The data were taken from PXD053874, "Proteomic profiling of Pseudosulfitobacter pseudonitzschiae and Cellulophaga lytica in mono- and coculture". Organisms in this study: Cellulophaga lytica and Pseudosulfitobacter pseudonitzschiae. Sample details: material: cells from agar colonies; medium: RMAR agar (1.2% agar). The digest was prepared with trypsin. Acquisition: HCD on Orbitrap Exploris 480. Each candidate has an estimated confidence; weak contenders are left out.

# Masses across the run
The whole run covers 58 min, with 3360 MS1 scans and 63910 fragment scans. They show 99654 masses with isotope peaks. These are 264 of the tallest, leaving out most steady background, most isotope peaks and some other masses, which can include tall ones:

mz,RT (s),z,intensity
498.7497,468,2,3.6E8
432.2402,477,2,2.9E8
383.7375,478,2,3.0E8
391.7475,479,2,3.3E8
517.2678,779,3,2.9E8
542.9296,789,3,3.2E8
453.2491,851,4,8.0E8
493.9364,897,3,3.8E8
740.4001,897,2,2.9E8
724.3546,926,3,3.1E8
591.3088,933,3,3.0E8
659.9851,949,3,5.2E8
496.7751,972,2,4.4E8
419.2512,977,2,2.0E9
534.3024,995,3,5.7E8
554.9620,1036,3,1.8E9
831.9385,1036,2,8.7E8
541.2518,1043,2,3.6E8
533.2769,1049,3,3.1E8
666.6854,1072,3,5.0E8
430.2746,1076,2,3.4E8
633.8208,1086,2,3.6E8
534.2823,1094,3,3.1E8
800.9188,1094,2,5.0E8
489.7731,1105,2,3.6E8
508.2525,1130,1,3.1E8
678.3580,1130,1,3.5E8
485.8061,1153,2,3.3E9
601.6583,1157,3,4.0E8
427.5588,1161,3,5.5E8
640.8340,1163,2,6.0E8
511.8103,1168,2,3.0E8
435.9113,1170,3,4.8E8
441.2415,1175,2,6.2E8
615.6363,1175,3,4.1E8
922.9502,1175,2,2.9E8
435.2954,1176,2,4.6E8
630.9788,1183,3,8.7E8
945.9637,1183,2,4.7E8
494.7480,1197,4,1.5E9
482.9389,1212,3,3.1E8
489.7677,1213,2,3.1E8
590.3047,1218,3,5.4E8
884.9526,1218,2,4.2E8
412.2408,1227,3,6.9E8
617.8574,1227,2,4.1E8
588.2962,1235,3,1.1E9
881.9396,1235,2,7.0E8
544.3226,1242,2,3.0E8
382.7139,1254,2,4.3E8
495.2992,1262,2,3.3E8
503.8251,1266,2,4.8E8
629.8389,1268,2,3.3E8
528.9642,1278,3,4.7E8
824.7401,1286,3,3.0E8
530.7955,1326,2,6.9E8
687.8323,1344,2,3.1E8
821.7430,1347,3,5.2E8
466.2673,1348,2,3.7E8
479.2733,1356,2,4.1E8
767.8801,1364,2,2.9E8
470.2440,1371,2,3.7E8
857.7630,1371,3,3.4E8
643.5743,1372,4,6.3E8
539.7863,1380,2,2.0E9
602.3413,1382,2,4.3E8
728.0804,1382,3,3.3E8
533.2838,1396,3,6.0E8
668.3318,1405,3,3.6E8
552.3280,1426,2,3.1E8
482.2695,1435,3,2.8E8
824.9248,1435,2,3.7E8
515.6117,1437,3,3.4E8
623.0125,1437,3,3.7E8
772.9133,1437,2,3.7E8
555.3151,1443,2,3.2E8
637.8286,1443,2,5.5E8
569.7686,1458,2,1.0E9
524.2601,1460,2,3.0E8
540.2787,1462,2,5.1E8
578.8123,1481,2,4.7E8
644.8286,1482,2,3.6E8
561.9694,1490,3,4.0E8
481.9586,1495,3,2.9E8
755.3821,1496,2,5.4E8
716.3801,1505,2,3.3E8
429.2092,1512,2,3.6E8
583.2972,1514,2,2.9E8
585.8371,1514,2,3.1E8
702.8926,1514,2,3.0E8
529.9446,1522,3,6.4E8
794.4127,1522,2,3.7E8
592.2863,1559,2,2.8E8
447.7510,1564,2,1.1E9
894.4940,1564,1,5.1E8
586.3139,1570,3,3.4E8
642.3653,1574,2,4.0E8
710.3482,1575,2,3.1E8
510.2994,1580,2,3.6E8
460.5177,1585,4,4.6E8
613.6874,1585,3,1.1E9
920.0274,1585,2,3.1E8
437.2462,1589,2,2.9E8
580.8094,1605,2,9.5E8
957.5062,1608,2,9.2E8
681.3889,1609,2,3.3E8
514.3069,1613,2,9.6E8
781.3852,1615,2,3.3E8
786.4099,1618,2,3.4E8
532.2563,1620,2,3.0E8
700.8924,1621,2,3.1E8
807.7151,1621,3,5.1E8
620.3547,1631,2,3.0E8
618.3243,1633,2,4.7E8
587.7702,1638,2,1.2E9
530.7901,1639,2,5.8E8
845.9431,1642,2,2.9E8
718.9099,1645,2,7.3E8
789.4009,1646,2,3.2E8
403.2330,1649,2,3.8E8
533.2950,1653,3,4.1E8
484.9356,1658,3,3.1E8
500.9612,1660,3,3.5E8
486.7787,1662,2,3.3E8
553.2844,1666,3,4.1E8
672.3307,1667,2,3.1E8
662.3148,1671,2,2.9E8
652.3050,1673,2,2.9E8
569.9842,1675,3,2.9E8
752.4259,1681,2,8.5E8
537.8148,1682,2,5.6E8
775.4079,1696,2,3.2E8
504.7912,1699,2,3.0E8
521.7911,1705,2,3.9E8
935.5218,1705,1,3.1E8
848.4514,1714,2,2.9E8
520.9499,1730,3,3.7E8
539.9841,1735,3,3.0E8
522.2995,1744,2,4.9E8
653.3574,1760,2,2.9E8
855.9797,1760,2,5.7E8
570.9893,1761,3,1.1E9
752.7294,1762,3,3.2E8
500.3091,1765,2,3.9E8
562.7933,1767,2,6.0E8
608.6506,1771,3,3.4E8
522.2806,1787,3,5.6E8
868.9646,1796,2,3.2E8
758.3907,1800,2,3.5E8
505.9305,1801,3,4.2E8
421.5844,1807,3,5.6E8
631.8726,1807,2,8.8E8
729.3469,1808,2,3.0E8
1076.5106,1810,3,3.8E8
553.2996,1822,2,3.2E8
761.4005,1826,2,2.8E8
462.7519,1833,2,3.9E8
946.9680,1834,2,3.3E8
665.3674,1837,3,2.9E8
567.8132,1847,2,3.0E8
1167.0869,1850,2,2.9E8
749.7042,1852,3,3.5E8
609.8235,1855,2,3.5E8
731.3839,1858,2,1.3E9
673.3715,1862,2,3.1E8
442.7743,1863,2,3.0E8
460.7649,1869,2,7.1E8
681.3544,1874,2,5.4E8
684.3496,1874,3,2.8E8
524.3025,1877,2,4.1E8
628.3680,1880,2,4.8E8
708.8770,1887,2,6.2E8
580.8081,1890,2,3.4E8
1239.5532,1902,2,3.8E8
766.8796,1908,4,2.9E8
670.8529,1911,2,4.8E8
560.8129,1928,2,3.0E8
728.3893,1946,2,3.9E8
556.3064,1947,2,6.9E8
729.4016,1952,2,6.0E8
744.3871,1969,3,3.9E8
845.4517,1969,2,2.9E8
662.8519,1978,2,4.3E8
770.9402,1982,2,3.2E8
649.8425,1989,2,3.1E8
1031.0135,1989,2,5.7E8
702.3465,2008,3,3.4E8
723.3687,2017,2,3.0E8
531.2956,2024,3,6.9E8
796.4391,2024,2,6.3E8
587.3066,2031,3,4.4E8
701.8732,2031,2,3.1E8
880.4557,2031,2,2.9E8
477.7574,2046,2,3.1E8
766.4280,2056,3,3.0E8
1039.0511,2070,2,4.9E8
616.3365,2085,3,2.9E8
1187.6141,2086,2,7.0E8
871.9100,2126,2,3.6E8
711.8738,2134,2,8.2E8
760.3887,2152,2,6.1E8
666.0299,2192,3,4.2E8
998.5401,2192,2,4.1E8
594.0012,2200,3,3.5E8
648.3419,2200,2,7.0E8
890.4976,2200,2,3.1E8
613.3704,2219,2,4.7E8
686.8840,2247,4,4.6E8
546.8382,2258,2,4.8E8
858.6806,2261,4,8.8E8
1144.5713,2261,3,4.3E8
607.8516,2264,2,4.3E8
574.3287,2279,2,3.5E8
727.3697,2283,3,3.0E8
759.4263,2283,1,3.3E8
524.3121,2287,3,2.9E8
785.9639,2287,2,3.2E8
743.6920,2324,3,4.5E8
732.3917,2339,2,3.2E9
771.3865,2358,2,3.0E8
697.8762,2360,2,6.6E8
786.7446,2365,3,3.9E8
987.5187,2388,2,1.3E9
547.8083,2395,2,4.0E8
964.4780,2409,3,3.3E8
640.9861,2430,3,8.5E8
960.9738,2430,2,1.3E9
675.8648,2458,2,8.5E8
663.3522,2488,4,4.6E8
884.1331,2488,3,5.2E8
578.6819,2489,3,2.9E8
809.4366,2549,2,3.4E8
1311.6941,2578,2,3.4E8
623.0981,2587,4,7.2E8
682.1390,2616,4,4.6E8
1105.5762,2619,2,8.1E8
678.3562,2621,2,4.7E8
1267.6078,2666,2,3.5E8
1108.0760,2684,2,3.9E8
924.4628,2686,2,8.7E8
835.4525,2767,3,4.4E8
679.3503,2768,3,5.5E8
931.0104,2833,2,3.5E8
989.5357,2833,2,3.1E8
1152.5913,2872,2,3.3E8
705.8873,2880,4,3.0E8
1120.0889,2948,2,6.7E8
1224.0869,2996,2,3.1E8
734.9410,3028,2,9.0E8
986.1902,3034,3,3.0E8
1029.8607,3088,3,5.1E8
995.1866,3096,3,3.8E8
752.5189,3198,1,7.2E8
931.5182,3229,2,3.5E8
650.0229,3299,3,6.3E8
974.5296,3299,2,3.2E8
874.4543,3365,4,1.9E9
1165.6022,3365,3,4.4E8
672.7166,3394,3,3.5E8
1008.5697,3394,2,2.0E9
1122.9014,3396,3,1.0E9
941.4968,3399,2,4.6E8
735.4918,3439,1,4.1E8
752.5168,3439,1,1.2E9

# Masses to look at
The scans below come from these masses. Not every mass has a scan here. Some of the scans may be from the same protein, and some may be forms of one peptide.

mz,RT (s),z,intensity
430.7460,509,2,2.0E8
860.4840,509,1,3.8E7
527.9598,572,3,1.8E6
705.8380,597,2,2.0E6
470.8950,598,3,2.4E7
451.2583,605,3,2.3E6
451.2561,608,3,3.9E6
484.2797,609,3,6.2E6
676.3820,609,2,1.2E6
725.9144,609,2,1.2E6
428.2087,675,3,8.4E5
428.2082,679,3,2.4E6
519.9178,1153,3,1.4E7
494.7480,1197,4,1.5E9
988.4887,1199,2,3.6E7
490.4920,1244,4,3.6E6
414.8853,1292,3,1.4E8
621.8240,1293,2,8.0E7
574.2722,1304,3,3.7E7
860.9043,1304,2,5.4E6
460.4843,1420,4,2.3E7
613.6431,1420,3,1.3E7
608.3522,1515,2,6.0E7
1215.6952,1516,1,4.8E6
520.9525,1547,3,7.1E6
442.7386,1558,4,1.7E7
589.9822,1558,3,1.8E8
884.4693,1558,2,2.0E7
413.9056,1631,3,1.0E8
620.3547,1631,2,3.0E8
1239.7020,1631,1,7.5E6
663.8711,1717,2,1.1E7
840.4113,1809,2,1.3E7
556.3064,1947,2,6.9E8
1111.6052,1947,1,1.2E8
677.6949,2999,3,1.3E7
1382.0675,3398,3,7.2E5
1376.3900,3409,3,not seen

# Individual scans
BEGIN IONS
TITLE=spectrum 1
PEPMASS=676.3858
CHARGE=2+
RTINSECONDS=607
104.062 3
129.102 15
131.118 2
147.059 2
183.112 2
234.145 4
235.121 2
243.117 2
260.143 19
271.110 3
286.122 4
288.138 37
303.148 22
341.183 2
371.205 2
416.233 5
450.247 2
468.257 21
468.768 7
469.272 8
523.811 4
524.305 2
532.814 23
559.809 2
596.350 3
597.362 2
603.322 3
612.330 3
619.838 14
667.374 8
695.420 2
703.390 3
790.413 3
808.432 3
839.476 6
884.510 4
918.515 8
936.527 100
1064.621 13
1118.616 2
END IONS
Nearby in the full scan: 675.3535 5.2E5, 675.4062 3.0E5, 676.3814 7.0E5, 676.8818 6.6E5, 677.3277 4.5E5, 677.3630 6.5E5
Hits:
1. IC[+71.0371]KPGSVKPHSK (highly likely, 90%)
Annotated peaks: y2 234.145 | y3 371.205 | y4 468.257 | y5 596.350 | y6 695.420 | y8 839.476 | y9 936.527 | y9++ 468.768 | y10 1064.621 | y10++ 532.814 | y11++ 619.838 | b2 288.138 | b3 416.233 | b8 884.510 | b10 1118.616 | b10++ 559.809 | b11++ 603.322 | y1-H2O 129.102 | y4-H2O 450.247 | y9-H2O 918.515 | y10-H2O++ 523.811 | y10-NH3++ 524.305 | a2 260.143 | prec-H2O++ 667.374 | int(PH) 235.121 | int(C[+71.0371]K) 303.148 | int(PGSV) 341.183 | y9++ 13C 469.272

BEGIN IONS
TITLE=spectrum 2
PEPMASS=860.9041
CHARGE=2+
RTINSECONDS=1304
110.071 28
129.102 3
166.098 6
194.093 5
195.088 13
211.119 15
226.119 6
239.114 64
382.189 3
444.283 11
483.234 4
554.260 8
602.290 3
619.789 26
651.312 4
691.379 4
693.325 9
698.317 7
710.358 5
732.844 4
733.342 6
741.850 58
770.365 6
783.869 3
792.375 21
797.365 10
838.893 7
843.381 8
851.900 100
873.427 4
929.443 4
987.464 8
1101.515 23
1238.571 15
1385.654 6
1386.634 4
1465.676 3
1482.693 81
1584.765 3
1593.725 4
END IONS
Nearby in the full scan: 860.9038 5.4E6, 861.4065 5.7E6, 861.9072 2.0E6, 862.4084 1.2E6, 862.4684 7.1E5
Hits:
1. HTPFHNNYRPQFY (almost certain, 99%)
Annotated peaks: y4 554.260 | y5 710.358 | y6 873.427 | y7 987.464 | y8 1101.515 | y9 1238.571 | y9++ 619.789 | y10 1385.654 | y10++ 693.325 | y11 1482.693 | y11++ 741.850 | y12++ 792.375 | b2 239.114 | b4 483.234 | b12++ 770.365 | y11-NH3 1465.676 | y11-NH3++ 733.342 | y12-NH3++ 783.869 | b5-H2O 602.290 | a2 211.119 | prec-H2O++ 851.900 | int(PQ) 226.119 | int(PFH) 382.189 | H immonium 110.071

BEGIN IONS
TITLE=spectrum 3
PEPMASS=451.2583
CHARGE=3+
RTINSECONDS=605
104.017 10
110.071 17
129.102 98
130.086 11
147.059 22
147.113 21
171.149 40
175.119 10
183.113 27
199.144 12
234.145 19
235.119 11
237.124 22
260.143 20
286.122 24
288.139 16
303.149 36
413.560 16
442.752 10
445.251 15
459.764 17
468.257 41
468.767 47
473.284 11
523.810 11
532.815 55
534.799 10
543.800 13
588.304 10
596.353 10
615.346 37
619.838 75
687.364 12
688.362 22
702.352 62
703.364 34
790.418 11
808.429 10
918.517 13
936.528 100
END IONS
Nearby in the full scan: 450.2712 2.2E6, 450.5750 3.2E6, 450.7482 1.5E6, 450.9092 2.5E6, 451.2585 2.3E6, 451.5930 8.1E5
The same neutral mass as scan 1, at another charge and at about the same time. Recurring here: scan 1's b2, y2, y4, y5, y9, y9++, y10++ and y11++.
Hits:
1. IC[+71.0371]KPGSVKPHSK (highly likely, 90%)
Annotated peaks: y1 147.113 | y2 234.145 | y4 468.257 | y5 596.353 | y9 936.528 | y9++ 468.767 | y10++ 532.815 | y11++ 619.838 | y11+++ 413.560 | b2 288.139 | b8++ 442.752 | y1-H2O 129.102 | y1-NH3 130.086 | y9-H2O 918.517 | y9-H2O++ 459.764 | y10-H2O++ 523.810 | a2 260.143 | prec-H2O+++ 445.251 | int(PH) 235.119 | int(C[+71.0371]K) 303.149 | H immonium 110.071

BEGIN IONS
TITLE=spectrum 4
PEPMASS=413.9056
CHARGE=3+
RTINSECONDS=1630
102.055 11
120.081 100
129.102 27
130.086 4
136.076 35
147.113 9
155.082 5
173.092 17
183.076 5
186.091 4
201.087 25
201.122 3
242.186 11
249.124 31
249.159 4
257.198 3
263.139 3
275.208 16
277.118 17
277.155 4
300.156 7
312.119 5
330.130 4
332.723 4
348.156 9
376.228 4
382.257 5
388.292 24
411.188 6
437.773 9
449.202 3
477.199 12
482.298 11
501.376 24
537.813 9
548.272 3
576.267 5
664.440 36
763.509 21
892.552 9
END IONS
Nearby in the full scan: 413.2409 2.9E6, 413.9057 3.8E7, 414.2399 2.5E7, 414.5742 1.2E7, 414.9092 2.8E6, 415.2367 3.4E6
Hits:
1. FEAEVYILKK (almost certain, 99%)
Annotated peaks: y1 147.113 | y2 275.208 | y3 388.292 | y4 501.376 | y5 664.440 | y5++ 332.723 | y6 763.509 | y6++ 382.257 | y7 892.552 | y8++ 482.298 | b2 277.118 | b3 348.156 | b4 477.199 | b5 576.267 | y1-H2O 129.102 | y1-NH3 130.086 | y2-H2O 257.198 | y7-H2O++ 437.773 | y9-H2O++ 537.813 | a2 249.124 | a4 449.202 | a5 548.272 | int(EA-CO) 173.092 | int(EA-H2O) 183.076 | int(EA) 201.087 | int(LK) 242.186 | int(YI-CO) 249.159 | int(VY) 263.139 | int(YI) 277.155 | int(AEV) 300.156 | int(EAE-H2O) 312.119 | int(EAE) 330.130 | E immonium 102.055 | F immonium 120.081 | Y immonium 136.076

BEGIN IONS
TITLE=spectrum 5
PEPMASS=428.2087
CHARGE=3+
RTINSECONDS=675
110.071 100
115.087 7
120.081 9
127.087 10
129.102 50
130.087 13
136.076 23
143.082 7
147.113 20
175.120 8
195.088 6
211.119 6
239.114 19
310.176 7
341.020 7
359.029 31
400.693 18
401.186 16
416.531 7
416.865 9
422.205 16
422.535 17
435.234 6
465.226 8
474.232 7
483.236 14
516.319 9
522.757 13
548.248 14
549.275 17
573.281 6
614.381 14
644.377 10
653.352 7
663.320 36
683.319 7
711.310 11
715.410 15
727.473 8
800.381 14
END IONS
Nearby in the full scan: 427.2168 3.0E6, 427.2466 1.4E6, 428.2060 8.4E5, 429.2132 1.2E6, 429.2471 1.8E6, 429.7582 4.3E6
Against scan 2, this peptide measures about 438.19 Da lighter. The peaks in common include scan 2's b2 and b4. Moved by the same mass, divided by the ion's charge: scan 2's y6 to 435.234 (y3 here), y7 to 549.275 (y4 here), y8 to 663.320 (y5 here), y9 to 800.381 (y6 here), y9++ to 400.693 (y6++ here).
Hits:
1. HTPFHNNYRP (almost certain, 99%)
Annotated peaks: y3 435.234 | y4 549.275 | y5 663.320 | y6 800.381 | y6++ 400.693 | y7++ 474.232 | y8++ 522.757 | y9++ 573.281 | b2 239.114 | b4 483.236 | b4-H2O 465.226 | a2 211.119 | prec-H2O+++ 422.205 | prec-NH3+++ 422.535 | H immonium 110.071 | F immonium 120.081 | Y immonium 136.076

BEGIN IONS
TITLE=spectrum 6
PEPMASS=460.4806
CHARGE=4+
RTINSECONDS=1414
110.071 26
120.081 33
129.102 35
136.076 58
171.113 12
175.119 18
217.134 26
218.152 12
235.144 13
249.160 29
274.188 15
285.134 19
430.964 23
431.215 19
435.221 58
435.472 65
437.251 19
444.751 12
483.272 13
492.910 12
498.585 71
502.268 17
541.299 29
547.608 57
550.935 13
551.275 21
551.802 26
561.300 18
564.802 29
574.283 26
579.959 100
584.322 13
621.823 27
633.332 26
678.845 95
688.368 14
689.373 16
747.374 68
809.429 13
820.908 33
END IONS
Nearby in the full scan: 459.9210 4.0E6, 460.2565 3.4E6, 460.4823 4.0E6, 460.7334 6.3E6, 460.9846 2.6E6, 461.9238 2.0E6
Hits:
1. TPFHNNYRPQFYVR (highly likely, 90%)
Annotated peaks: y1 175.119 | y2 274.188 | y3 437.251 | y4 584.322 | y6 809.429 | y7++ 483.272 | y8++ 564.802 | y9++ 621.823 | y10++ 678.845 | y11++ 747.374 | y11+++ 498.585 | y12++ 820.908 | y12+++ 547.608 | y13+++ 579.959 | y13++++ 435.221 | a2 171.113 | int(FH) 285.134 | H immonium 110.071 | F immonium 120.081 | Y immonium 136.076 | y13++++ 13C 435.472

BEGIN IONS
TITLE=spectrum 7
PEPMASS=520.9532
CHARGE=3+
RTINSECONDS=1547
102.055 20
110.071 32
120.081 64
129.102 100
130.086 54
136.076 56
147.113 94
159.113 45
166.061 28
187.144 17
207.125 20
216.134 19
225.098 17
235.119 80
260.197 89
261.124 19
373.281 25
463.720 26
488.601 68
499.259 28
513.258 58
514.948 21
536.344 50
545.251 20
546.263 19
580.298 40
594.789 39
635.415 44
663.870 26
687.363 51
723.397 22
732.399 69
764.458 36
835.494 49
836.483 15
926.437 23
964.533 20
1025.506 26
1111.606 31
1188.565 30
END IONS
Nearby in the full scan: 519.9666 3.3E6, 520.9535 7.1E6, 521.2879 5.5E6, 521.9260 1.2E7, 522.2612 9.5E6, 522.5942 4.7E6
Hits:
1. PHSKFEAEVYILK (almost certain, 99%)
Annotated peaks: y1 147.113 | y2 260.197 | y3 373.281 | y3++ 187.144 | y4 536.344 | y5 635.415 | y6 764.458 | y7 835.494 | y8 964.533 | y9 1111.606 | y11++ 663.870 | y12++ 732.399 | y12+++ 488.601 | b2 235.119 | b8 926.437 | b8++ 463.720 | b9 1025.506 | b9++ 513.258 | b10 1188.565 | b10++ 594.789 | y1-H2O 129.102 | y1-NH3 130.086 | y12-H2O++ 723.397 | a2 207.125 | prec-H2O+++ 514.948 | int(SK) 216.134 | int(HS) 225.098 | E immonium 102.055 | H immonium 110.071 | F immonium 120.081 | Y immonium 136.076

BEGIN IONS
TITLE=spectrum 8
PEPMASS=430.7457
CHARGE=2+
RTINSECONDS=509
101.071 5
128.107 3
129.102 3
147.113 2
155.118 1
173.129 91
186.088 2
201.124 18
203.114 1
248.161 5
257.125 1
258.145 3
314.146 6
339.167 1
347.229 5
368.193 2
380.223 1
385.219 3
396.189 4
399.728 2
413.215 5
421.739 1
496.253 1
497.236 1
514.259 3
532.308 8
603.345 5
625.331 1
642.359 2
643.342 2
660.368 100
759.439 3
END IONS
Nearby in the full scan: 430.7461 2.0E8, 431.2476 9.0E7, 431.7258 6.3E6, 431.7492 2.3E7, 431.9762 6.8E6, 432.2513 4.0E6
Hits:
1. TVGAGQVTK (almost certain, 99%)
Annotated peaks: y1 147.113 | y2 248.161 | y3 347.229 | y5 532.308 | y6 603.345 | y7 660.368 | y8 759.439 | y8++ 380.223 | b2 201.124 | b3 258.145 | b6 514.259 | y1-H2O 129.102 | y7-H2O 642.359 | y7-NH3 643.342 | b5-H2O 368.193 | b6-H2O 496.253 | b6-NH3 497.236 | a2 173.129 | prec-H2O++ 421.739 | int(GQ) 186.088 | int(AGQ) 257.125 | int(GAGQ) 314.146 | Q immonium 101.071

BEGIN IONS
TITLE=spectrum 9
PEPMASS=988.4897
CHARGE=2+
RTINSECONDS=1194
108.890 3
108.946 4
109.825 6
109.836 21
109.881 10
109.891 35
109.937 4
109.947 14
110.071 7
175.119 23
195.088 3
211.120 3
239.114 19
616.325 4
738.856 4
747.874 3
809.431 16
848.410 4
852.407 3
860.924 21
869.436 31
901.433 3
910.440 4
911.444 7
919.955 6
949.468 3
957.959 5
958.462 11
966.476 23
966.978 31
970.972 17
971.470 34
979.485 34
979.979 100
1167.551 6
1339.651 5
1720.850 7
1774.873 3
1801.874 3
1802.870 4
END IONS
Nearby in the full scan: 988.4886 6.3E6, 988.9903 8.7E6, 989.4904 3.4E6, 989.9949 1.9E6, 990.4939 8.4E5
Relative to scan 2, the neutral mass is about 255.17 Da heavier. Recurring here: that scan's b2. Shifted by that mass, divided by the ion's charge: scan 2's y4 to 809.431 (y6 here), y11++ to 869.436 (y13++ here), y12++ to 919.955 (y14++ here).
Hits:
1. HTPFHNNYRPQFYVR (highly likely, 90%)
Annotated peaks: y1 175.119 | y6 809.431 | y13++ 869.436 | y14++ 919.955 | b2 239.114 | b9 1167.551 | b14++ 901.433 | y10-NH3 1339.651 | y11-NH3++ 738.856 | y13-NH3 1720.850 | y13-NH3++ 860.924 | y14-NH3++ 911.444 | a2 211.120 | prec-H2O++ 979.485 | prec-NH3++ 979.979 | H immonium 110.071

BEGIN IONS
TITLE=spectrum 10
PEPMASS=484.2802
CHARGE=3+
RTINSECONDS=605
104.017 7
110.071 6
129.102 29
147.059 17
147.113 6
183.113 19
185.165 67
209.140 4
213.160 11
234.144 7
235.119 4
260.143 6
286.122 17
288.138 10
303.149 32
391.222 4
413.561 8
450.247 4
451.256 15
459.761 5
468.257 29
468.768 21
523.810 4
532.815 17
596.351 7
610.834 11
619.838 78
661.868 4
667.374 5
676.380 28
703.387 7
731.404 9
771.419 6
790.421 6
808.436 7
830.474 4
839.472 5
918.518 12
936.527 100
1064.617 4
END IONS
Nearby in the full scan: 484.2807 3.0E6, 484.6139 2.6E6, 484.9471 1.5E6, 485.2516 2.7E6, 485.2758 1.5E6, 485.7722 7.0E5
Compared with scan 1, the neutral mass is about 99.06 Da heavier. The two peak together, so the shorter may have broken off the longer in the ion source. Recurring here: that scan's y4, y5, y8, y9, y9++, y10, y10++ and y11++.
Hits:
1. VIC[+71.0371]KPGSVKPHSK (highly likely, 90%)
Annotated peaks: y1 147.113 | y2 234.144 | y4 468.257 | y5 596.351 | y8 839.472 | y9 936.527 | y9++ 468.768 | y10 1064.617 | y10++ 532.815 | y11++ 619.838 | y11+++ 413.561 | y12++ 676.380 | y12+++ 451.256 | b2 213.160 | y1-H2O 129.102 | y4-H2O 450.247 | y9-H2O 918.518 | y9-H2O++ 459.761 | y10-H2O++ 523.810 | y11-H2O++ 610.834 | y12-H2O++ 667.374 | a2 185.165 | int(PH) 235.119 | int(IC[+71.0371]-CO) 260.143 | int(IC[+71.0371]) 288.138 | int(C[+71.0371]K) 303.149 | H immonium 110.071

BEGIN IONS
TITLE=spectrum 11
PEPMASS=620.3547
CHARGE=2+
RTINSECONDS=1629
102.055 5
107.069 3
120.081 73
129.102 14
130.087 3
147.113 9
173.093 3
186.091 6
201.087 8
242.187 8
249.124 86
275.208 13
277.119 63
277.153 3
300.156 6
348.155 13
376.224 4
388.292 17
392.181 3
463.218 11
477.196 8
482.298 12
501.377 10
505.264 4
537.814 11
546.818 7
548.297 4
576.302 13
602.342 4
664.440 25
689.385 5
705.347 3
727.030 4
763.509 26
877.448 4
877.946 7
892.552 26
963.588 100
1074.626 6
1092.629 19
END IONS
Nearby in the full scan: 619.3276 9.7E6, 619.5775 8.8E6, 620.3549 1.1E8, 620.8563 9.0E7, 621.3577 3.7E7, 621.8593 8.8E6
Same neutral mass as scan 4, at another charge and at about the same time. The peaks in common include scan 4's y1, y2, y3, y4, y5, y6, y7 and y8++.
Hits:
1. FEAEVYILKK (almost certain, 99%)
Annotated peaks: y1 147.113 | y2 275.208 | y3 388.292 | y4 501.377 | y5 664.440 | y6 763.509 | y7 892.552 | y8 963.588 | y8++ 482.298 | y9 1092.629 | y9++ 546.818 | b2 277.119 | b3 348.155 | b4 477.196 | y1-H2O 129.102 | y1-NH3 130.087 | y9-H2O 1074.626 | y9-H2O++ 537.814 | a2 249.124 | int(EA-CO) 173.093 | int(EA) 201.087 | int(LK) 242.187 | int(YI) 277.153 | int(AEV) 300.156 | int(VYI) 376.224 | int(EVY) 392.181 | int(AEVY) 463.218 | int(EVYI) 505.264 | E immonium 102.055 | F immonium 120.081

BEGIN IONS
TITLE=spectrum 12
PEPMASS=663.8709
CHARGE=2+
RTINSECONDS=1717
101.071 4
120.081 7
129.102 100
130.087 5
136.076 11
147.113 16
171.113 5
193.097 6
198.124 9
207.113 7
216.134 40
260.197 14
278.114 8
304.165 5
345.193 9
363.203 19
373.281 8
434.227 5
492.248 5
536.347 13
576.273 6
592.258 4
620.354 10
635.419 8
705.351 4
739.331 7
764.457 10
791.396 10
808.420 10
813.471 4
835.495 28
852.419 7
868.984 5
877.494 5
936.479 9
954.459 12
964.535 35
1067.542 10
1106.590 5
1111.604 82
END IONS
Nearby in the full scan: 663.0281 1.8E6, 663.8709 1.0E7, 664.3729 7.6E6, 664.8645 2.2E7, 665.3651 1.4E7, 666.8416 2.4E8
Against scan 7, the neutral mass is about 234.11 Da lighter. Shared peaks include scan 7's y2, y3, y4, y5, y6, y7, y8 and y9. Moved by the same mass: scan 7's b9 to 791.396 (b7 here), b10 to 954.459 (b8 here).
Hits:
1. SKFEAEVYILK (almost certain, 99%)
Annotated peaks: y1 147.113 | y2 260.197 | y3 373.281 | y4 536.347 | y5 635.419 | y6 764.457 | y7 835.495 | y8 964.535 | y9 1111.604 | y10++ 620.354 | b2 216.134 | b3 363.203 | b4 492.248 | b7 791.396 | b8 954.459 | b9 1067.542 | y1-H2O 129.102 | y1-NH3 130.087 | b2-H2O 198.124 | b3-H2O 345.193 | F immonium 120.081 | Y immonium 136.076

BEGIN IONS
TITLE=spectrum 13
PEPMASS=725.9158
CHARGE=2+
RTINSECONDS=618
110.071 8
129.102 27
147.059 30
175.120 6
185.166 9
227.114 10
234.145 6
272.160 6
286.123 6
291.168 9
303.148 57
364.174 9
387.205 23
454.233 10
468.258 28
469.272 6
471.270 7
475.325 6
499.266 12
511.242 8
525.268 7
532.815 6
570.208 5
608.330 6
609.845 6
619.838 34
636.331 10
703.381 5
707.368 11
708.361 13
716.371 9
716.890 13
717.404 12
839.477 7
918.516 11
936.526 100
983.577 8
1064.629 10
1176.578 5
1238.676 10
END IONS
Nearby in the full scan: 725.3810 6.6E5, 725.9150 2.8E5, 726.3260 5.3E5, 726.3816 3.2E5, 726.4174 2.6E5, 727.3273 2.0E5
The same neutral mass as scan 10, at another charge and at about the same time. Shared peaks include that scan's y2, y4, y8, y9, y10, y10++ and y11++.
Hits:
1. VIC[+71.0371]KPGSVKPHSK (highly likely, 90%)
Annotated peaks: y2 234.145 | y4 468.258 | y8 839.477 | y9 936.526 | y10 1064.629 | y10++ 532.815 | y11 1238.676 | y11++ 619.838 | b3 387.205 | b9 983.577 | y1-H2O 129.102 | y9-H2O 918.516 | a2 185.166 | prec-NH3++ 717.404 | int(C[+71.0371]K) 303.148 | H immonium 110.071

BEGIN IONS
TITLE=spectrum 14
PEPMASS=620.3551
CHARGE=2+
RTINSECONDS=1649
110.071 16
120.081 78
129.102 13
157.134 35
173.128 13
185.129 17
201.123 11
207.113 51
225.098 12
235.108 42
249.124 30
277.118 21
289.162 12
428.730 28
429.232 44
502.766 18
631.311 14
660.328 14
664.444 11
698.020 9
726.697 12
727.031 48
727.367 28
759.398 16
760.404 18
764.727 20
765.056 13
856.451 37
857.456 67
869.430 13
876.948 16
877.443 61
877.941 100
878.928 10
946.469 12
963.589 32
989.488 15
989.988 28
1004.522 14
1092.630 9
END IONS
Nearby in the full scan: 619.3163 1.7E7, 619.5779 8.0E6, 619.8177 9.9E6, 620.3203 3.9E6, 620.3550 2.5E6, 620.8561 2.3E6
Same precursor as scan 11 and at about the same time. Shared peaks include that scan's b2, y5, y8 and y9.
Hits:
1. FEAEVYILKK (highly likely, 90%)
Annotated peaks: y5 664.444 | y8 963.589 | y9 1092.630 | b2 277.118 | y1-H2O 129.102 | a2 249.124 | F immonium 120.081

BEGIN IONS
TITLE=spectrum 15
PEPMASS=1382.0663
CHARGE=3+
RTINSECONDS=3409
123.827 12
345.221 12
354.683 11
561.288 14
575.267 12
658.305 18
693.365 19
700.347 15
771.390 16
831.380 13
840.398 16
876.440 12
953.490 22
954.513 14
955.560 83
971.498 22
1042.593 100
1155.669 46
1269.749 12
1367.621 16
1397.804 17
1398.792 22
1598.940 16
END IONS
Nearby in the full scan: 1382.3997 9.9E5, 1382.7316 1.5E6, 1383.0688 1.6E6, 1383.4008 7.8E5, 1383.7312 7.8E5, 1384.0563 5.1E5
Hits:
1. TTDVTGTISLPSGVEMVM(ox)PGDNLTITVELLSPIALSEGLR via the M+1 peak (less likely, 30%)
2. TTDVTGTISLPSGVEM(ox)VMPGDNLTITVELLSPIALSEGLR via the M+1 peak (less likely, 25%)
3. something else (about even, 45%)
The doubt is over which residue is modified.
Annotated peaks (best match): y3 345.221 | y5 561.288 | y9 955.560 | y10 1042.593 | y11 1155.669 | y13 1397.804 | b6 575.267 | b9 876.440 | b7-H2O 658.305 | b8-H2O 771.390 | b10-H2O 971.498

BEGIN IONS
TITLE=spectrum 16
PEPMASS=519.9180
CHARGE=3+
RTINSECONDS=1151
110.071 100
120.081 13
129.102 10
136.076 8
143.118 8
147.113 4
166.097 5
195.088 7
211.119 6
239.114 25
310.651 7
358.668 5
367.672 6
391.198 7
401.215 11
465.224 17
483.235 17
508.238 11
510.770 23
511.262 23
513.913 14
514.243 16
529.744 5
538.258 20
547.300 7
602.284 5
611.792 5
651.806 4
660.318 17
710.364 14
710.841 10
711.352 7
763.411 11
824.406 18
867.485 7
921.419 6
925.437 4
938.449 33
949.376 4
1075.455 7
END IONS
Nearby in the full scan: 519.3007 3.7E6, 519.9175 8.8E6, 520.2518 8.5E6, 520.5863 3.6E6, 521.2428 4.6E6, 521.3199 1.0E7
Against scan 2, this peptide measures about 163.06 Da lighter. The peaks in common include that scan's b2 and b4. Shifted by that mass: that scan's y4 to 391.198 (y3 here), y5 to 547.300 (y4 here), y6 to 710.364 (y5 here), y7 to 824.406 (y6 here), y8 to 938.449 (y7 here).
Hits:
1. HTPFHNNYRPQF (almost certain, 99%)
Annotated peaks: y3 391.198 | y4 547.300 | y5 710.364 | y6 824.406 | y7 938.449 | y8++ 538.258 | y9++ 611.792 | y10++ 660.318 | y11++ 710.841 | b2 239.114 | b4 483.235 | b5++ 310.651 | b6++ 367.672 | y7-NH3 921.419 | y8-NH3++ 529.744 | y10-NH3++ 651.806 | b4-H2O 465.224 | b5-H2O 602.284 | b6-H2O++ 358.668 | a2 211.119 | prec-H2O+++ 513.913 | prec-NH3+++ 514.243 | H immonium 110.071 | F immonium 120.081 | Y immonium 136.076

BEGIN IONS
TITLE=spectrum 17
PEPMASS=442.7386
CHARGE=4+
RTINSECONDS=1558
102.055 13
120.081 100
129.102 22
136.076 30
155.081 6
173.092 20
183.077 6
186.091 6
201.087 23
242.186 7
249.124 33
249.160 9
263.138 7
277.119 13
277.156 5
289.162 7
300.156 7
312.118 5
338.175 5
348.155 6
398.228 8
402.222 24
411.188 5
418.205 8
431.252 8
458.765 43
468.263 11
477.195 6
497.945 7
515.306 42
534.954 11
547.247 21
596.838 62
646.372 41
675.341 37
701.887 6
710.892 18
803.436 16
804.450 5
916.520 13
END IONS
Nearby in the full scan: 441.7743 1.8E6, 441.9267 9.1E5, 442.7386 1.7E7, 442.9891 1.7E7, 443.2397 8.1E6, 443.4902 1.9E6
Compared with scan 4, this peptide measures about 528.23 Da heavier. Shared peaks include scan 4's b2, b3 and b4. Moved by the same mass, divided by the ion's charge: that scan's y1 to 675.341 (y6 here), y2 to 803.436 (y7 here), y3 to 916.520 (y8 here), y5++ to 596.838 (y10++ here), y6++ to 646.372 (y11++ here).
Hits:
1. FEAEVYILKKEEGGR (almost certain, 99%)
Annotated peaks: y3 289.162 | y4 418.205 | y5 547.247 | y6 675.341 | y6++ 338.175 | y7 803.436 | y7++ 402.222 | y8 916.520 | y8++ 458.765 | y9++ 515.306 | y10++ 596.838 | y10+++ 398.228 | y11++ 646.372 | y11+++ 431.252 | y12++ 710.892 | y13+++ 497.945 | b2 277.119 | b3 348.155 | b4 477.195 | y12-H2O++ 701.887 | a2 249.124 | int(EA-CO) 173.092 | int(EA-H2O) 183.077 | int(EA) 201.087 | int(LK) 242.186 | int(YI-CO) 249.160 | int(VY) 263.138 | int(YI) 277.156 | int(AEV) 300.156 | E immonium 102.055 | F immonium 120.081 | Y immonium 136.076

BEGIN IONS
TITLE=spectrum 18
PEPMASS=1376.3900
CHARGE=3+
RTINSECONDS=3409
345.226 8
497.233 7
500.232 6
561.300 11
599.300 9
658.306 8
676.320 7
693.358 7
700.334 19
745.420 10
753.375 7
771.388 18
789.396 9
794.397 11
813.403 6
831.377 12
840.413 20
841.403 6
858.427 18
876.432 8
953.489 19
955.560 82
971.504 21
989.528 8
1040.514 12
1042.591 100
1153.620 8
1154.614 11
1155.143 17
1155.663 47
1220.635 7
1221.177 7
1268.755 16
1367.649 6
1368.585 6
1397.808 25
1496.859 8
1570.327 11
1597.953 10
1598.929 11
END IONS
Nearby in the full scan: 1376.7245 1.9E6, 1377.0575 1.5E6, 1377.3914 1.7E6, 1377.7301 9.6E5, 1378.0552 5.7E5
Hits:
1. TTDVTGTISLPSGVEMVMPGDNLTITVELLSPIALSEGLR (highly likely, 90%)
Annotated peaks: y3 345.226 | y5 561.300 | y7 745.420 | y9 955.560 | y10 1042.591 | y11 1155.663 | y12 1268.755 | y13 1397.808 | y14 1496.859 | b7 676.320 | b8 789.396 | b9 876.432 | b10 989.528 | b5-H2O 500.232 | b7-H2O 658.306 | b8-H2O 771.388 | b9-H2O 858.427 | b10-H2O 971.504 | int(PGDNL) 497.233

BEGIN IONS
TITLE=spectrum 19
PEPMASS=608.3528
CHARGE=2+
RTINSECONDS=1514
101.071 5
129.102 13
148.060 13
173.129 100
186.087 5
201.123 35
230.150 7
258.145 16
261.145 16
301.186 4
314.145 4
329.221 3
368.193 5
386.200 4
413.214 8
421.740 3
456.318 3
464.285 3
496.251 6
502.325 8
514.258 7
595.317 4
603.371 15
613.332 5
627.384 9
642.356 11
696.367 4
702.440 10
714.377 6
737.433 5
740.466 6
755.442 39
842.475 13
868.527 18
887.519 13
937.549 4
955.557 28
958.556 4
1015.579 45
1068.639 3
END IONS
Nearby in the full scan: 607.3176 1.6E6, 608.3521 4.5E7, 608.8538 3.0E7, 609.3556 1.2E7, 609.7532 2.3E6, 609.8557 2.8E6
Against scan 8, the neutral mass is about 355.21 Da heavier. Shared peaks include scan 8's b2, b3 and b6. Moved by the same mass: scan 8's y1 to 502.325 (y4 here), y2 to 603.371 (y5 here), y3 to 702.440 (y6 here), y5 to 887.519 (y8 here), y6 to 958.556 (y9 here).
Hits:
1. TVGAGQVTKIIE (almost certain, 99%)
Annotated peaks: y1 148.060 | y2 261.145 | y4 502.325 | y5 603.371 | y6 702.440 | y8 887.519 | y9 958.556 | y10 1015.579 | b2 201.123 | b3 258.145 | b5 386.200 | b6 514.258 | b7 613.332 | b8 714.377 | b9 842.475 | b9++ 421.740 | b10 955.557 | b11 1068.639 | b5-H2O 368.193 | b6-H2O 496.251 | b7-H2O 595.317 | b8-H2O 696.367 | b10-H2O 937.549 | a2 173.129 | a3 230.150 | int(GQ) 186.087 | int(GAGQ) 314.145 | int(VTK) 329.221 | int(TKII) 456.318 | Q immonium 101.071

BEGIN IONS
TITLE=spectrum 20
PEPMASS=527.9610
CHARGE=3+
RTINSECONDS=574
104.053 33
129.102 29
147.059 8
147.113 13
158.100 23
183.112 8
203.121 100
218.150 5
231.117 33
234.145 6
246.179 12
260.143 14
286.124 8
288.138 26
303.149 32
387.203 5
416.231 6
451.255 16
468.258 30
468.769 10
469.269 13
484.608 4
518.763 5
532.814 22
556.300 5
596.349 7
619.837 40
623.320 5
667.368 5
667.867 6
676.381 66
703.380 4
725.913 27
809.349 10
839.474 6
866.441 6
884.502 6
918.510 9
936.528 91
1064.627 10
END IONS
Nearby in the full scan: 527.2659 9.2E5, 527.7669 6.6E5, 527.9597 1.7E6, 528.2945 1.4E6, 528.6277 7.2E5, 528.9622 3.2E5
Compared with scan 10, this peptide measures about 131.04 Da heavier. Shared peaks include scan 10's y8, y9, y9++, y10, y10++, y11++, y12++ and y12+++.
Hits:
1. MVIC[+71.0371]KPGSVKPHSK (highly likely, 90%)
Annotated peaks: y1 147.113 | y2 234.145 | y4 468.258 | y5 596.349 | y8 839.474 | y9 936.528 | y9++ 468.769 | y10 1064.627 | y10++ 532.814 | y11++ 619.837 | y12++ 676.381 | y12+++ 451.255 | y13++ 725.913 | b2 231.117 | y1-H2O 129.102 | y9-H2O 918.510 | y12-H2O++ 667.368 | y12-NH3++ 667.867 | a2 203.121 | int(IC[+71.0371]-CO) 260.143 | int(IC[+71.0371]) 288.138 | int(C[+71.0371]K) 303.149 | int(IC[+71.0371]K) 416.231 | M immonium 104.053

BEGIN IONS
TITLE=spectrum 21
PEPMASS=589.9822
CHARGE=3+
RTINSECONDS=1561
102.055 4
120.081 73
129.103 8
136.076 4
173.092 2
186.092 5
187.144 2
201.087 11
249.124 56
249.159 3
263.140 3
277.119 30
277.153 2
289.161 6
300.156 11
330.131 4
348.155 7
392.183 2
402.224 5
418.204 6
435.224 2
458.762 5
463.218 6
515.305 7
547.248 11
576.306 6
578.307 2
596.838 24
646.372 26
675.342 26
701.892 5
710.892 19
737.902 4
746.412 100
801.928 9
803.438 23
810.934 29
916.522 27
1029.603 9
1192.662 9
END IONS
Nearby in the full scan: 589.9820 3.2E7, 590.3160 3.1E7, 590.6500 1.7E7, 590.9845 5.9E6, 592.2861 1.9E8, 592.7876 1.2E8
The same neutral mass as scan 17, in a different charge state and at about the same time. The peaks in common include that scan's y7, y7++, y8, y8++, y9++, y10++, y11++ and y12++.
Hits:
1. FEAEVYILKKEEGGR (almost certain, 99%)
Annotated peaks: y3 289.161 | y4 418.204 | y5 547.248 | y6 675.342 | y7 803.438 | y7++ 402.224 | y8 916.522 | y8++ 458.762 | y9 1029.603 | y9++ 515.305 | y10 1192.662 | y10++ 596.838 | y11++ 646.372 | y12++ 710.892 | y13++ 746.412 | y14++ 810.934 | b2 277.119 | b3 348.155 | y12-H2O++ 701.892 | y13-NH3++ 737.902 | y14-H2O++ 801.928 | a2 249.124 | int(EA-CO) 173.092 | int(EA) 201.087 | int(YI-CO) 249.159 | int(VY) 263.140 | int(YI) 277.153 | int(AEV) 300.156 | int(EAE) 330.131 | int(EVY) 392.183 | int(AEVY) 463.218 | E immonium 102.055 | F immonium 120.081 | Y immonium 136.076

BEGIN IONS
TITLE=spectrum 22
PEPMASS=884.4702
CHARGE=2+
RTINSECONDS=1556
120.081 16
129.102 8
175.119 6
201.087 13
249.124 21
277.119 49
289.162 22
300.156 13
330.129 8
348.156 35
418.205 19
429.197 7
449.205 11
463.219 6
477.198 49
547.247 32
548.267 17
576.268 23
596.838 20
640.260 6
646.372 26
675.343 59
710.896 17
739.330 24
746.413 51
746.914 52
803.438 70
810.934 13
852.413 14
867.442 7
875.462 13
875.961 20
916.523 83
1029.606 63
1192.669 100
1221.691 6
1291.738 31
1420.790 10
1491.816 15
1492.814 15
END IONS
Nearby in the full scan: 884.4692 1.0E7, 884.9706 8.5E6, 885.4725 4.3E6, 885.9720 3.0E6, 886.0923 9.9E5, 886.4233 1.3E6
The same neutral mass as scan 17, at another charge and at about the same time. Recurring here: that scan's y4, y5, y6, y7, y8, y10++, y11++ and y12++.
Hits:
1. FEAEVYILKKEEGGR (almost certain, 99%)
Annotated peaks: y1 175.119 | y3 289.162 | y4 418.205 | y5 547.247 | y6 675.343 | y7 803.438 | y8 916.523 | y9 1029.606 | y10 1192.669 | y10++ 596.838 | y11 1291.738 | y11++ 646.372 | y12 1420.790 | y12++ 710.896 | y13 1491.816 | y13++ 746.413 | y14++ 810.934 | b2 277.119 | b3 348.156 | b4 477.198 | b5 576.268 | b6 739.330 | b7 852.413 | b10 1221.691 | a2 249.124 | a4 449.205 | prec-H2O++ 875.462 | prec-NH3++ 875.961 | int(EA) 201.087 | int(AEV) 300.156 | int(EAE) 330.129 | int(EAEV) 429.197 | int(AEVY) 463.219 | F immonium 120.081 | y13++ 13C 746.914 | y13 13C 1492.814

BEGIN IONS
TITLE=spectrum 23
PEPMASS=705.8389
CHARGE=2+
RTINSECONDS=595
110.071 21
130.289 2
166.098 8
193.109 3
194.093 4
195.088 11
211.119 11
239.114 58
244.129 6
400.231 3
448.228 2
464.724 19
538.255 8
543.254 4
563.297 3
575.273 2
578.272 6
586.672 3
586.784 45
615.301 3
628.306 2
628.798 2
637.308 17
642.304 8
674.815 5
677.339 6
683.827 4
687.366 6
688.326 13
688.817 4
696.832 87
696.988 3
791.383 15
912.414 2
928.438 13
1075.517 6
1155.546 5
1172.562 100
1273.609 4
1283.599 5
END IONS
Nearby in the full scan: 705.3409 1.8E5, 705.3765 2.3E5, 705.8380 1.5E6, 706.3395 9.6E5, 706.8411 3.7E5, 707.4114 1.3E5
Compared with scan 5, this peptide measures about 128.06 Da heavier. Shared peaks include that scan's b2. Shifted by that mass, divided by the ion's charge: that scan's y3 to 563.297 (y4 here), y4 to 677.339 (y5 here), y5 to 791.383 (y6 here), y6 to 928.438 (y7 here), y6++ to 464.724 (y7++ here).
Hits:
1. HTPFHNNYRPQ (almost certain, 99%)
Annotated peaks: y2 244.129 | y3 400.231 | y4 563.297 | y5 677.339 | y6 791.383 | y7 928.438 | y7++ 464.724 | y8 1075.517 | y8++ 538.255 | y9 1172.562 | y9++ 586.784 | y10 1273.609 | y10++ 637.308 | b2 239.114 | y9-NH3 1155.546 | y9-NH3++ 578.272 | y10-H2O++ 628.306 | y10-NH3++ 628.798 | b9-H2O++ 575.273 | a2 211.119 | prec-H2O++ 696.832 | H immonium 110.071

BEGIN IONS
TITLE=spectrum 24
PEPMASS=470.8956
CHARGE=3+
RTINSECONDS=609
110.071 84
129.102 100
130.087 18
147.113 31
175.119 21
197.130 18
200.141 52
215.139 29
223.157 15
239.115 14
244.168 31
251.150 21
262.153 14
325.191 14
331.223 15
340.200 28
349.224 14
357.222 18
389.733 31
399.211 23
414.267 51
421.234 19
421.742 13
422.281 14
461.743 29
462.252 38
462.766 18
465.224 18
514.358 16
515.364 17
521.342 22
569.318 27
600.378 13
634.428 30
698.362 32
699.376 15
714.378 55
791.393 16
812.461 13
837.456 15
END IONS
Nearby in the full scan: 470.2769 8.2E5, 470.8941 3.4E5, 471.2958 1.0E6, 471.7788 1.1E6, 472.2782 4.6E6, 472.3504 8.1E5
Hits:
1. HTPFHNNYRPQ (less likely, 25%)
2. something else (more likely than not, 75%)
Annotated peaks: y6 791.393 | b2 239.115 | prec-NH3+++ 465.224 | H immonium 110.071

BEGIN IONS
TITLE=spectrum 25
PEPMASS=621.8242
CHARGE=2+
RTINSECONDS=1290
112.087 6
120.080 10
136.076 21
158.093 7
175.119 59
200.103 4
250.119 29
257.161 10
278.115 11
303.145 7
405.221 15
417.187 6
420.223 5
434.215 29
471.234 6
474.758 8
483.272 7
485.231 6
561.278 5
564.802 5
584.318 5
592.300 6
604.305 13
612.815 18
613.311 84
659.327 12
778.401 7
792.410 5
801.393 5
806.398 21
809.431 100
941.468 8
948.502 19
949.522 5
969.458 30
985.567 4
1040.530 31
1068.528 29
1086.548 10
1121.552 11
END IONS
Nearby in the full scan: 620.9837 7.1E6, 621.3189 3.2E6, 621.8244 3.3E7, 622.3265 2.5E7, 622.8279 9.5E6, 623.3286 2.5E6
Relative to scan 6, the neutral mass is about 596.26 Da lighter. The peaks in common include scan 6's y1, y4, y6, y7++ and y8++.
Hits:
1. NYRPQFYVR (almost certain, 99%)
Annotated peaks: y1 175.119 | y4 584.318 | y6 809.431 | y6++ 405.221 | y7++ 483.272 | y8++ 564.802 | b2 278.115 | b3 434.215 | b5 659.327 | b6 806.398 | b7 969.458 | b7++ 485.231 | b8 1068.528 | y1-NH3 158.093 | y2-NH3 257.161 | y3-NH3 420.223 | y6-NH3 792.410 | y7-NH3 948.502 | y7-NH3++ 474.758 | b3-NH3 417.187 | a2 250.119 | a6 778.401 | a7 941.468 | a8 1040.530 | prec-H2O++ 612.815 | prec-NH3++ 613.311 | R-NH3 immonium 112.087 | F immonium 120.080 | Y immonium 136.076

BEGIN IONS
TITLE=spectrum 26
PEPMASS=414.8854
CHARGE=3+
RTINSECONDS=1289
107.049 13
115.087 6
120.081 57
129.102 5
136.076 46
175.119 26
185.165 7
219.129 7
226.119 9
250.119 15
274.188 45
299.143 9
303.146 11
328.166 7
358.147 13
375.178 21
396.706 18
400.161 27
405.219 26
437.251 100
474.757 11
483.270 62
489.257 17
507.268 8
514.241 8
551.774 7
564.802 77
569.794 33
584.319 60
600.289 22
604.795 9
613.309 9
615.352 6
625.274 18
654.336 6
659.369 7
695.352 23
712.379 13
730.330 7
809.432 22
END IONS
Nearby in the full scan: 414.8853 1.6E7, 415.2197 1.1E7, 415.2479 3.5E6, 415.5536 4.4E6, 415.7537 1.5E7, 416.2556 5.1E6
Same neutral mass as scan 25, in a different charge state and at about the same time. Shared peaks include that scan's y1, y4, y6, y6++, y7++ and y8++.
Hits:
1. NYRPQFYVR (almost certain, 99%)
Annotated peaks: y1 175.119 | y2 274.188 | y3 437.251 | y3++ 219.129 | y4 584.319 | y5 712.379 | y6 809.432 | y6++ 405.219 | y7++ 483.270 | y8++ 564.802 | y5-NH3 695.352 | y6-NH3++ 396.706 | y7-NH3++ 474.757 | b4-NH3 514.241 | a2 250.119 | int(PQ) 226.119 | F immonium 120.081 | Y immonium 136.076

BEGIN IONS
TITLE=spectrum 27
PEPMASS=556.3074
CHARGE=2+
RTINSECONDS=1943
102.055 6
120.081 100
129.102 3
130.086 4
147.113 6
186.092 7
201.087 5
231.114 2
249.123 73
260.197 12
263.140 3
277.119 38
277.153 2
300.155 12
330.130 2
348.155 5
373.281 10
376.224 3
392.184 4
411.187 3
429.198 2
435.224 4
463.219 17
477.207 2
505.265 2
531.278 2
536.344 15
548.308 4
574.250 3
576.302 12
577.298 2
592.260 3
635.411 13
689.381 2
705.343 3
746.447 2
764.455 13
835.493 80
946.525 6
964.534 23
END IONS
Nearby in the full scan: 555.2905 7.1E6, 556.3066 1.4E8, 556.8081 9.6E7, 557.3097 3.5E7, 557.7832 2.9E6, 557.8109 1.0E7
Compared with scan 11, the neutral mass is about 128.09 Da lighter. Shared peaks include that scan's b2, b3 and y1. Moved by the same mass: that scan's y3 to 260.197 (y2 here), y4 to 373.281 (y3 here), y5 to 536.344 (y4 here), y6 to 635.411 (y5 here), y7 to 764.455 (y6 here).
Hits:
1. FEAEVYILK (almost certain, 99%)
Annotated peaks: y1 147.113 | y2 260.197 | y3 373.281 | y4 536.344 | y5 635.411 | y6 764.455 | y7 835.493 | y8 964.534 | b2 277.119 | b3 348.155 | y1-H2O 129.102 | y1-NH3 130.086 | y6-H2O 746.447 | y8-H2O 946.525 | a2 249.123 | int(EA) 201.087 | int(VY) 263.140 | int(YI) 277.153 | int(AEV) 300.155 | int(EAE) 330.130 | int(VYI) 376.224 | int(EVY) 392.184 | int(EAEV) 429.198 | int(AEVY) 463.219 | int(EVYI) 505.265 | E immonium 102.055 | F immonium 120.081

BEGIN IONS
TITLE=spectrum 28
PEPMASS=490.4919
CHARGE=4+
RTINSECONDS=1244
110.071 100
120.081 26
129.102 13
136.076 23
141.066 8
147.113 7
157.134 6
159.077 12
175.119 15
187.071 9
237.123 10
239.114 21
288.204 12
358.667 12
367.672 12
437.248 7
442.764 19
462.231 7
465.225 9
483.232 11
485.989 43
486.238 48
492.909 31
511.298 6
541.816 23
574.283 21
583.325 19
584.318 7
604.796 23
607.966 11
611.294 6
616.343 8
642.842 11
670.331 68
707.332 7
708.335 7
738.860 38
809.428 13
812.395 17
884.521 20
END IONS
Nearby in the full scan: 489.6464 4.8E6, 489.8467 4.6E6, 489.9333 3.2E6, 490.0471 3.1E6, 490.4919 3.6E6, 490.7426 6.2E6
Relative to scan 9, the neutral mass is about 17.03 Da lighter. The peaks in common include scan 9's b2, y1 and y6.
Hits:
1. HTPFHNN(-nh3)YRPQFYVR (about even, 60%)
2. HTPFHN(-nh3)NYRPQFYVR (less likely, 10%)
3. something else (less likely, 30%)
The doubt is over which residue is modified.
Annotated peaks (best match): y1 175.119 | y3 437.248 | y4 584.318 | y6 809.428 | y10++ 670.331 | y11++ 738.860 | y11+++ 492.909 | y12++ 812.395 | y13+++ 574.283 | y14+++ 607.966 | b2 239.114 | b4 483.232 | b6++ 367.672 | y9-NH3++ 604.796 | b4-H2O 465.225 | b6-H2O++ 358.667 | prec-H2O++++ 485.989 | prec-NH3++++ 486.238 | H immonium 110.071 | F immonium 120.081 | Y immonium 136.076

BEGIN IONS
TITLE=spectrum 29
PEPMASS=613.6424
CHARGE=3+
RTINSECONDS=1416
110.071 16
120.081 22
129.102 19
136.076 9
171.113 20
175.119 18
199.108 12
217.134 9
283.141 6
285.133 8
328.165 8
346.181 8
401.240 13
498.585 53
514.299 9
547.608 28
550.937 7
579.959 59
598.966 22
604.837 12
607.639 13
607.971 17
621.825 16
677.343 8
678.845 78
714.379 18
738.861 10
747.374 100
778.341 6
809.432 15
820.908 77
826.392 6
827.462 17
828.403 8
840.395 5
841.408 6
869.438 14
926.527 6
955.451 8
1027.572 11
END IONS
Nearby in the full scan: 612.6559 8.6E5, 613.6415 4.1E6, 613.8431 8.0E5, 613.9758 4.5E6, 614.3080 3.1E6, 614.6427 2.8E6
Same neutral mass as scan 6, at another charge and at about the same time. The peaks in common include scan 6's y6, y9++, y10++, y11++, y11+++, y12++, y12+++ and y13+++.
Hits:
1. TPFHNNYRPQFYVR (almost certain, 99%)
Annotated peaks: y1 175.119 | y6 809.432 | y9++ 621.825 | y10++ 678.845 | y11++ 747.374 | y11+++ 498.585 | y12++ 820.908 | y12+++ 547.608 | y13++ 869.438 | y13+++ 579.959 | b2 199.108 | y11-NH3++ 738.861 | b3-H2O 328.165 | a2 171.113 | prec-H2O+++ 607.639 | prec-NH3+++ 607.971 | int(FH) 285.133 | H immonium 110.071 | F immonium 120.081 | Y immonium 136.076

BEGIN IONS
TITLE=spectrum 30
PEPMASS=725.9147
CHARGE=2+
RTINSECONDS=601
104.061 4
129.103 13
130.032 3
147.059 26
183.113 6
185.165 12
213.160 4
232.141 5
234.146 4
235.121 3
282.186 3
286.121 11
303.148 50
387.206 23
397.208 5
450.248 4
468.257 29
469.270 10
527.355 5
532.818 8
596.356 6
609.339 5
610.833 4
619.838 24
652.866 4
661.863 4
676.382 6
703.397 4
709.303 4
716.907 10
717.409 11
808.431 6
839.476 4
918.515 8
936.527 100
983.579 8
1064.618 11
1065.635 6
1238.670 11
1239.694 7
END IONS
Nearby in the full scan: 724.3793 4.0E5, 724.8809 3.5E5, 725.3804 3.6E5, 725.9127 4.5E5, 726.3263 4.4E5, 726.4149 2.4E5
The same precursor as scan 13 and at about the same time. The peaks in common include scan 13's y2, y4, y8, y9, y10, y10++, y11 and y11++.
Hits:
1. VIC[+71.0371]KPGSVKPHSK (highly likely, 90%)
Annotated peaks: y2 234.146 | y4 468.257 | y5 596.356 | y8 839.476 | y9 936.527 | y10 1064.618 | y10++ 532.818 | y11 1238.670 | y11++ 619.838 | y12++ 676.382 | b2 213.160 | b3 387.206 | b9 983.579 | b11++ 609.339 | b12++ 652.866 | y1-H2O 129.103 | y4-H2O 450.248 | y9-H2O 918.515 | y11-H2O++ 610.833 | a2 185.165 | prec-H2O++ 716.907 | prec-NH3++ 717.409 | int(PH) 235.121 | int(C[+71.0371]K) 303.148

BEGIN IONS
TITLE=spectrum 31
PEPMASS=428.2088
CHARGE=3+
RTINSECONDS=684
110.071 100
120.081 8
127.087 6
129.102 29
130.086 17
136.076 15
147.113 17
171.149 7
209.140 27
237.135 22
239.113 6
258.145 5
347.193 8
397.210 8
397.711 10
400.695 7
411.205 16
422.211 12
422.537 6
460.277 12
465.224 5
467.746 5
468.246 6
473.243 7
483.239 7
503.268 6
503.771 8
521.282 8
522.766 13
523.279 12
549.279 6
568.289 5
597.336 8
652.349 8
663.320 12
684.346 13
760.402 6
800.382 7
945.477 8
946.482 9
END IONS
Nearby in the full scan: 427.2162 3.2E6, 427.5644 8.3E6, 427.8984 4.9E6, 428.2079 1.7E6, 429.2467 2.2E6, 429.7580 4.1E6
Same precursor as scan 5 and at about the same time. Shared peaks include scan 5's b2, b4, y4, y5, y6 and y6++.
Hits:
1. HTPFHNNYRP (more likely than not, 75%)
2. something else (less likely, 25%)
Annotated peaks: y4 549.279 | y5 663.320 | y6 800.382 | y6++ 400.695 | b2 239.113 | b4 483.239 | b4-H2O 465.224 | prec-H2O+++ 422.211 | prec-NH3+++ 422.537 | H immonium 110.071 | F immonium 120.081 | Y immonium 136.076

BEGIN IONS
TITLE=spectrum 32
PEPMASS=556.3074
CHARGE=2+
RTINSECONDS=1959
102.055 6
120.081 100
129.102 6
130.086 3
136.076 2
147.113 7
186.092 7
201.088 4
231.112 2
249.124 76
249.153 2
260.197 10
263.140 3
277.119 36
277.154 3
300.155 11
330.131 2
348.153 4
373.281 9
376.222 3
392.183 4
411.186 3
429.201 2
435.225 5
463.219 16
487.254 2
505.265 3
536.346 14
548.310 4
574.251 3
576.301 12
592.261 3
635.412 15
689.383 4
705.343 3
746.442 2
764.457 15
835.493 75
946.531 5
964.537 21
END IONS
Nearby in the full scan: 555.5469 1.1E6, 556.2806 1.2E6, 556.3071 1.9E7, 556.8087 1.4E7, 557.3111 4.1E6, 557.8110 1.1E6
Same precursor as scan 27 and at about the same time. The peaks in common include that scan's y1, y2, y3, y4, y5, y6, y7 and y8.
Hits:
1. FEAEVYILK (almost certain, 99%)
Annotated peaks: y1 147.113 | y2 260.197 | y3 373.281 | y4 536.346 | y5 635.412 | y6 764.457 | y7 835.493 | y8 964.537 | b2 277.119 | b3 348.153 | y1-H2O 129.102 | y1-NH3 130.086 | y6-H2O 746.442 | y8-H2O 946.531 | a2 249.124 | int(EA) 201.088 | int(VY) 263.140 | int(YI) 277.154 | int(AEV) 300.155 | int(EAE) 330.131 | int(VYI) 376.222 | int(EVY) 392.183 | int(EAEV) 429.201 | int(AEVY) 463.219 | int(EVYI) 505.265 | E immonium 102.055 | F immonium 120.081 | Y immonium 136.076

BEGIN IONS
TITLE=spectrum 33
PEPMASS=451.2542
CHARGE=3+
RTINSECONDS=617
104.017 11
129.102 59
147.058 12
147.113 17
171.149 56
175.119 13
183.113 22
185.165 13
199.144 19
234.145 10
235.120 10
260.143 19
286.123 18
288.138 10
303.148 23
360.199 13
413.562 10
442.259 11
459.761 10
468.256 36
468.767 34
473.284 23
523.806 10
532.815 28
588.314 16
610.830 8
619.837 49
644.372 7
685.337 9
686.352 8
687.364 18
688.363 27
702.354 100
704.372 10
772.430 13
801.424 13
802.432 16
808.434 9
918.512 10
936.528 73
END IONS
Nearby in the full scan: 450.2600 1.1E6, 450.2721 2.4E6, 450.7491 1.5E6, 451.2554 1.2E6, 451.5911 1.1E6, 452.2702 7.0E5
Same precursor as scan 3 and at about the same time. Recurring here: scan 3's y1, y2, y4, y9, y9++, y10++, y11++ and y11+++.
Hits:
1. IC[+71.0371]KPGSVKPHSK (highly likely, 85%)
2. something else (less likely, 15%)
Annotated peaks: y1 147.113 | y2 234.145 | y4 468.256 | y9 936.528 | y9++ 468.767 | y10++ 532.815 | y11++ 619.837 | y11+++ 413.562 | b2 288.138 | y1-H2O 129.102 | y9-H2O 918.512 | y9-H2O++ 459.761 | y10-H2O++ 523.806 | y11-H2O++ 610.830 | a2 260.143

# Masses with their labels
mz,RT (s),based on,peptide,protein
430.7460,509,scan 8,TVGAGQVTK,tuf
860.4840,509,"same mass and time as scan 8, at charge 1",TVGAGQVTK,tuf
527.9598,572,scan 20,MVIC[+71.0371]KPGSVKPHSK,tuf
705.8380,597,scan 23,HTPFHNNYRPQ,tuf
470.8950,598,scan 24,HTPFHNNYRPQ (only a guess),"tuf, if the peptide is right"
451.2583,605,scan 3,IC[+71.0371]KPGSVKPHSK,tuf
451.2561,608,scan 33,IC[+71.0371]KPGSVKPHSK,tuf
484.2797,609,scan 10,VIC[+71.0371]KPGSVKPHSK,tuf
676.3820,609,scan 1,IC[+71.0371]KPGSVKPHSK,tuf
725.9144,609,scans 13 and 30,VIC[+71.0371]KPGSVKPHSK,tuf
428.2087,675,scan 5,HTPFHNNYRP,tuf
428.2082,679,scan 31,HTPFHNNYRP (uncertain),"tuf, if the peptide is right"
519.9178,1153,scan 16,HTPFHNNYRPQF,tuf
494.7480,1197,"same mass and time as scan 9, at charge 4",HTPFHNNYRPQFYVR,tuf
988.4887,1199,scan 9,HTPFHNNYRPQFYVR,tuf
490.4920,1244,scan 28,HTPFHNN(-nh3)YRPQFYVR (uncertain),"tuf, if the peptide is right"
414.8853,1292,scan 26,NYRPQFYVR,tuf
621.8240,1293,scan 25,NYRPQFYVR,tuf
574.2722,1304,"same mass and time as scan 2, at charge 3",HTPFHNNYRPQFY,tuf
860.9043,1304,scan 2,HTPFHNNYRPQFY,tuf
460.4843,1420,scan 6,TPFHNNYRPQFYVR,tuf
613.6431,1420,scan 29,TPFHNNYRPQFYVR,tuf
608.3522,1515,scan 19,TVGAGQVTKIIE,tuf
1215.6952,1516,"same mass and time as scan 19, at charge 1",TVGAGQVTKIIE,tuf
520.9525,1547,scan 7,PHSKFEAEVYILK,tuf
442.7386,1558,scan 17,FEAEVYILKKEEGGR,tuf
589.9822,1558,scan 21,FEAEVYILKKEEGGR,tuf
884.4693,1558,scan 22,FEAEVYILKKEEGGR,tuf
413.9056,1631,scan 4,FEAEVYILKK,tuf
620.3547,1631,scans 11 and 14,FEAEVYILKK,tuf
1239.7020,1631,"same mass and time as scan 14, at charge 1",FEAEVYILKK,tuf
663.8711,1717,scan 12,SKFEAEVYILK,tuf
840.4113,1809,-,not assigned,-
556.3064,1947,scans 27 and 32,FEAEVYILK,tuf
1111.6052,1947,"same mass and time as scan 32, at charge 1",FEAEVYILK,tuf
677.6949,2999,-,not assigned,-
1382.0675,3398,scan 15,TTDVTGTISLPSGVEMVM(ox)PGDNLTITVELLSPIALSEGLR via the M+1 peak (only a guess),"tuf, if the peptide is right"
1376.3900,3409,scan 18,TTDVTGTISLPSGVEMVMPGDNLTITVELLSPIALSEGLR,tuf

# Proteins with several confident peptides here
- Scans 1, 2, 3, 4, 5, 6, 7, 8, 9, 10, 11, 12, 13, 14, 16, 17, 18, 19, 20, 21, 22, 23, 25, 26, 27, 29, 30, 32 and 33: 18 peptides of Elongation factor Tu (tuf, F0RA37). These scans cover residues 292-375 and 384-395 of its 395 residues. Scans 15, 24, 28 and 31 may belong here too.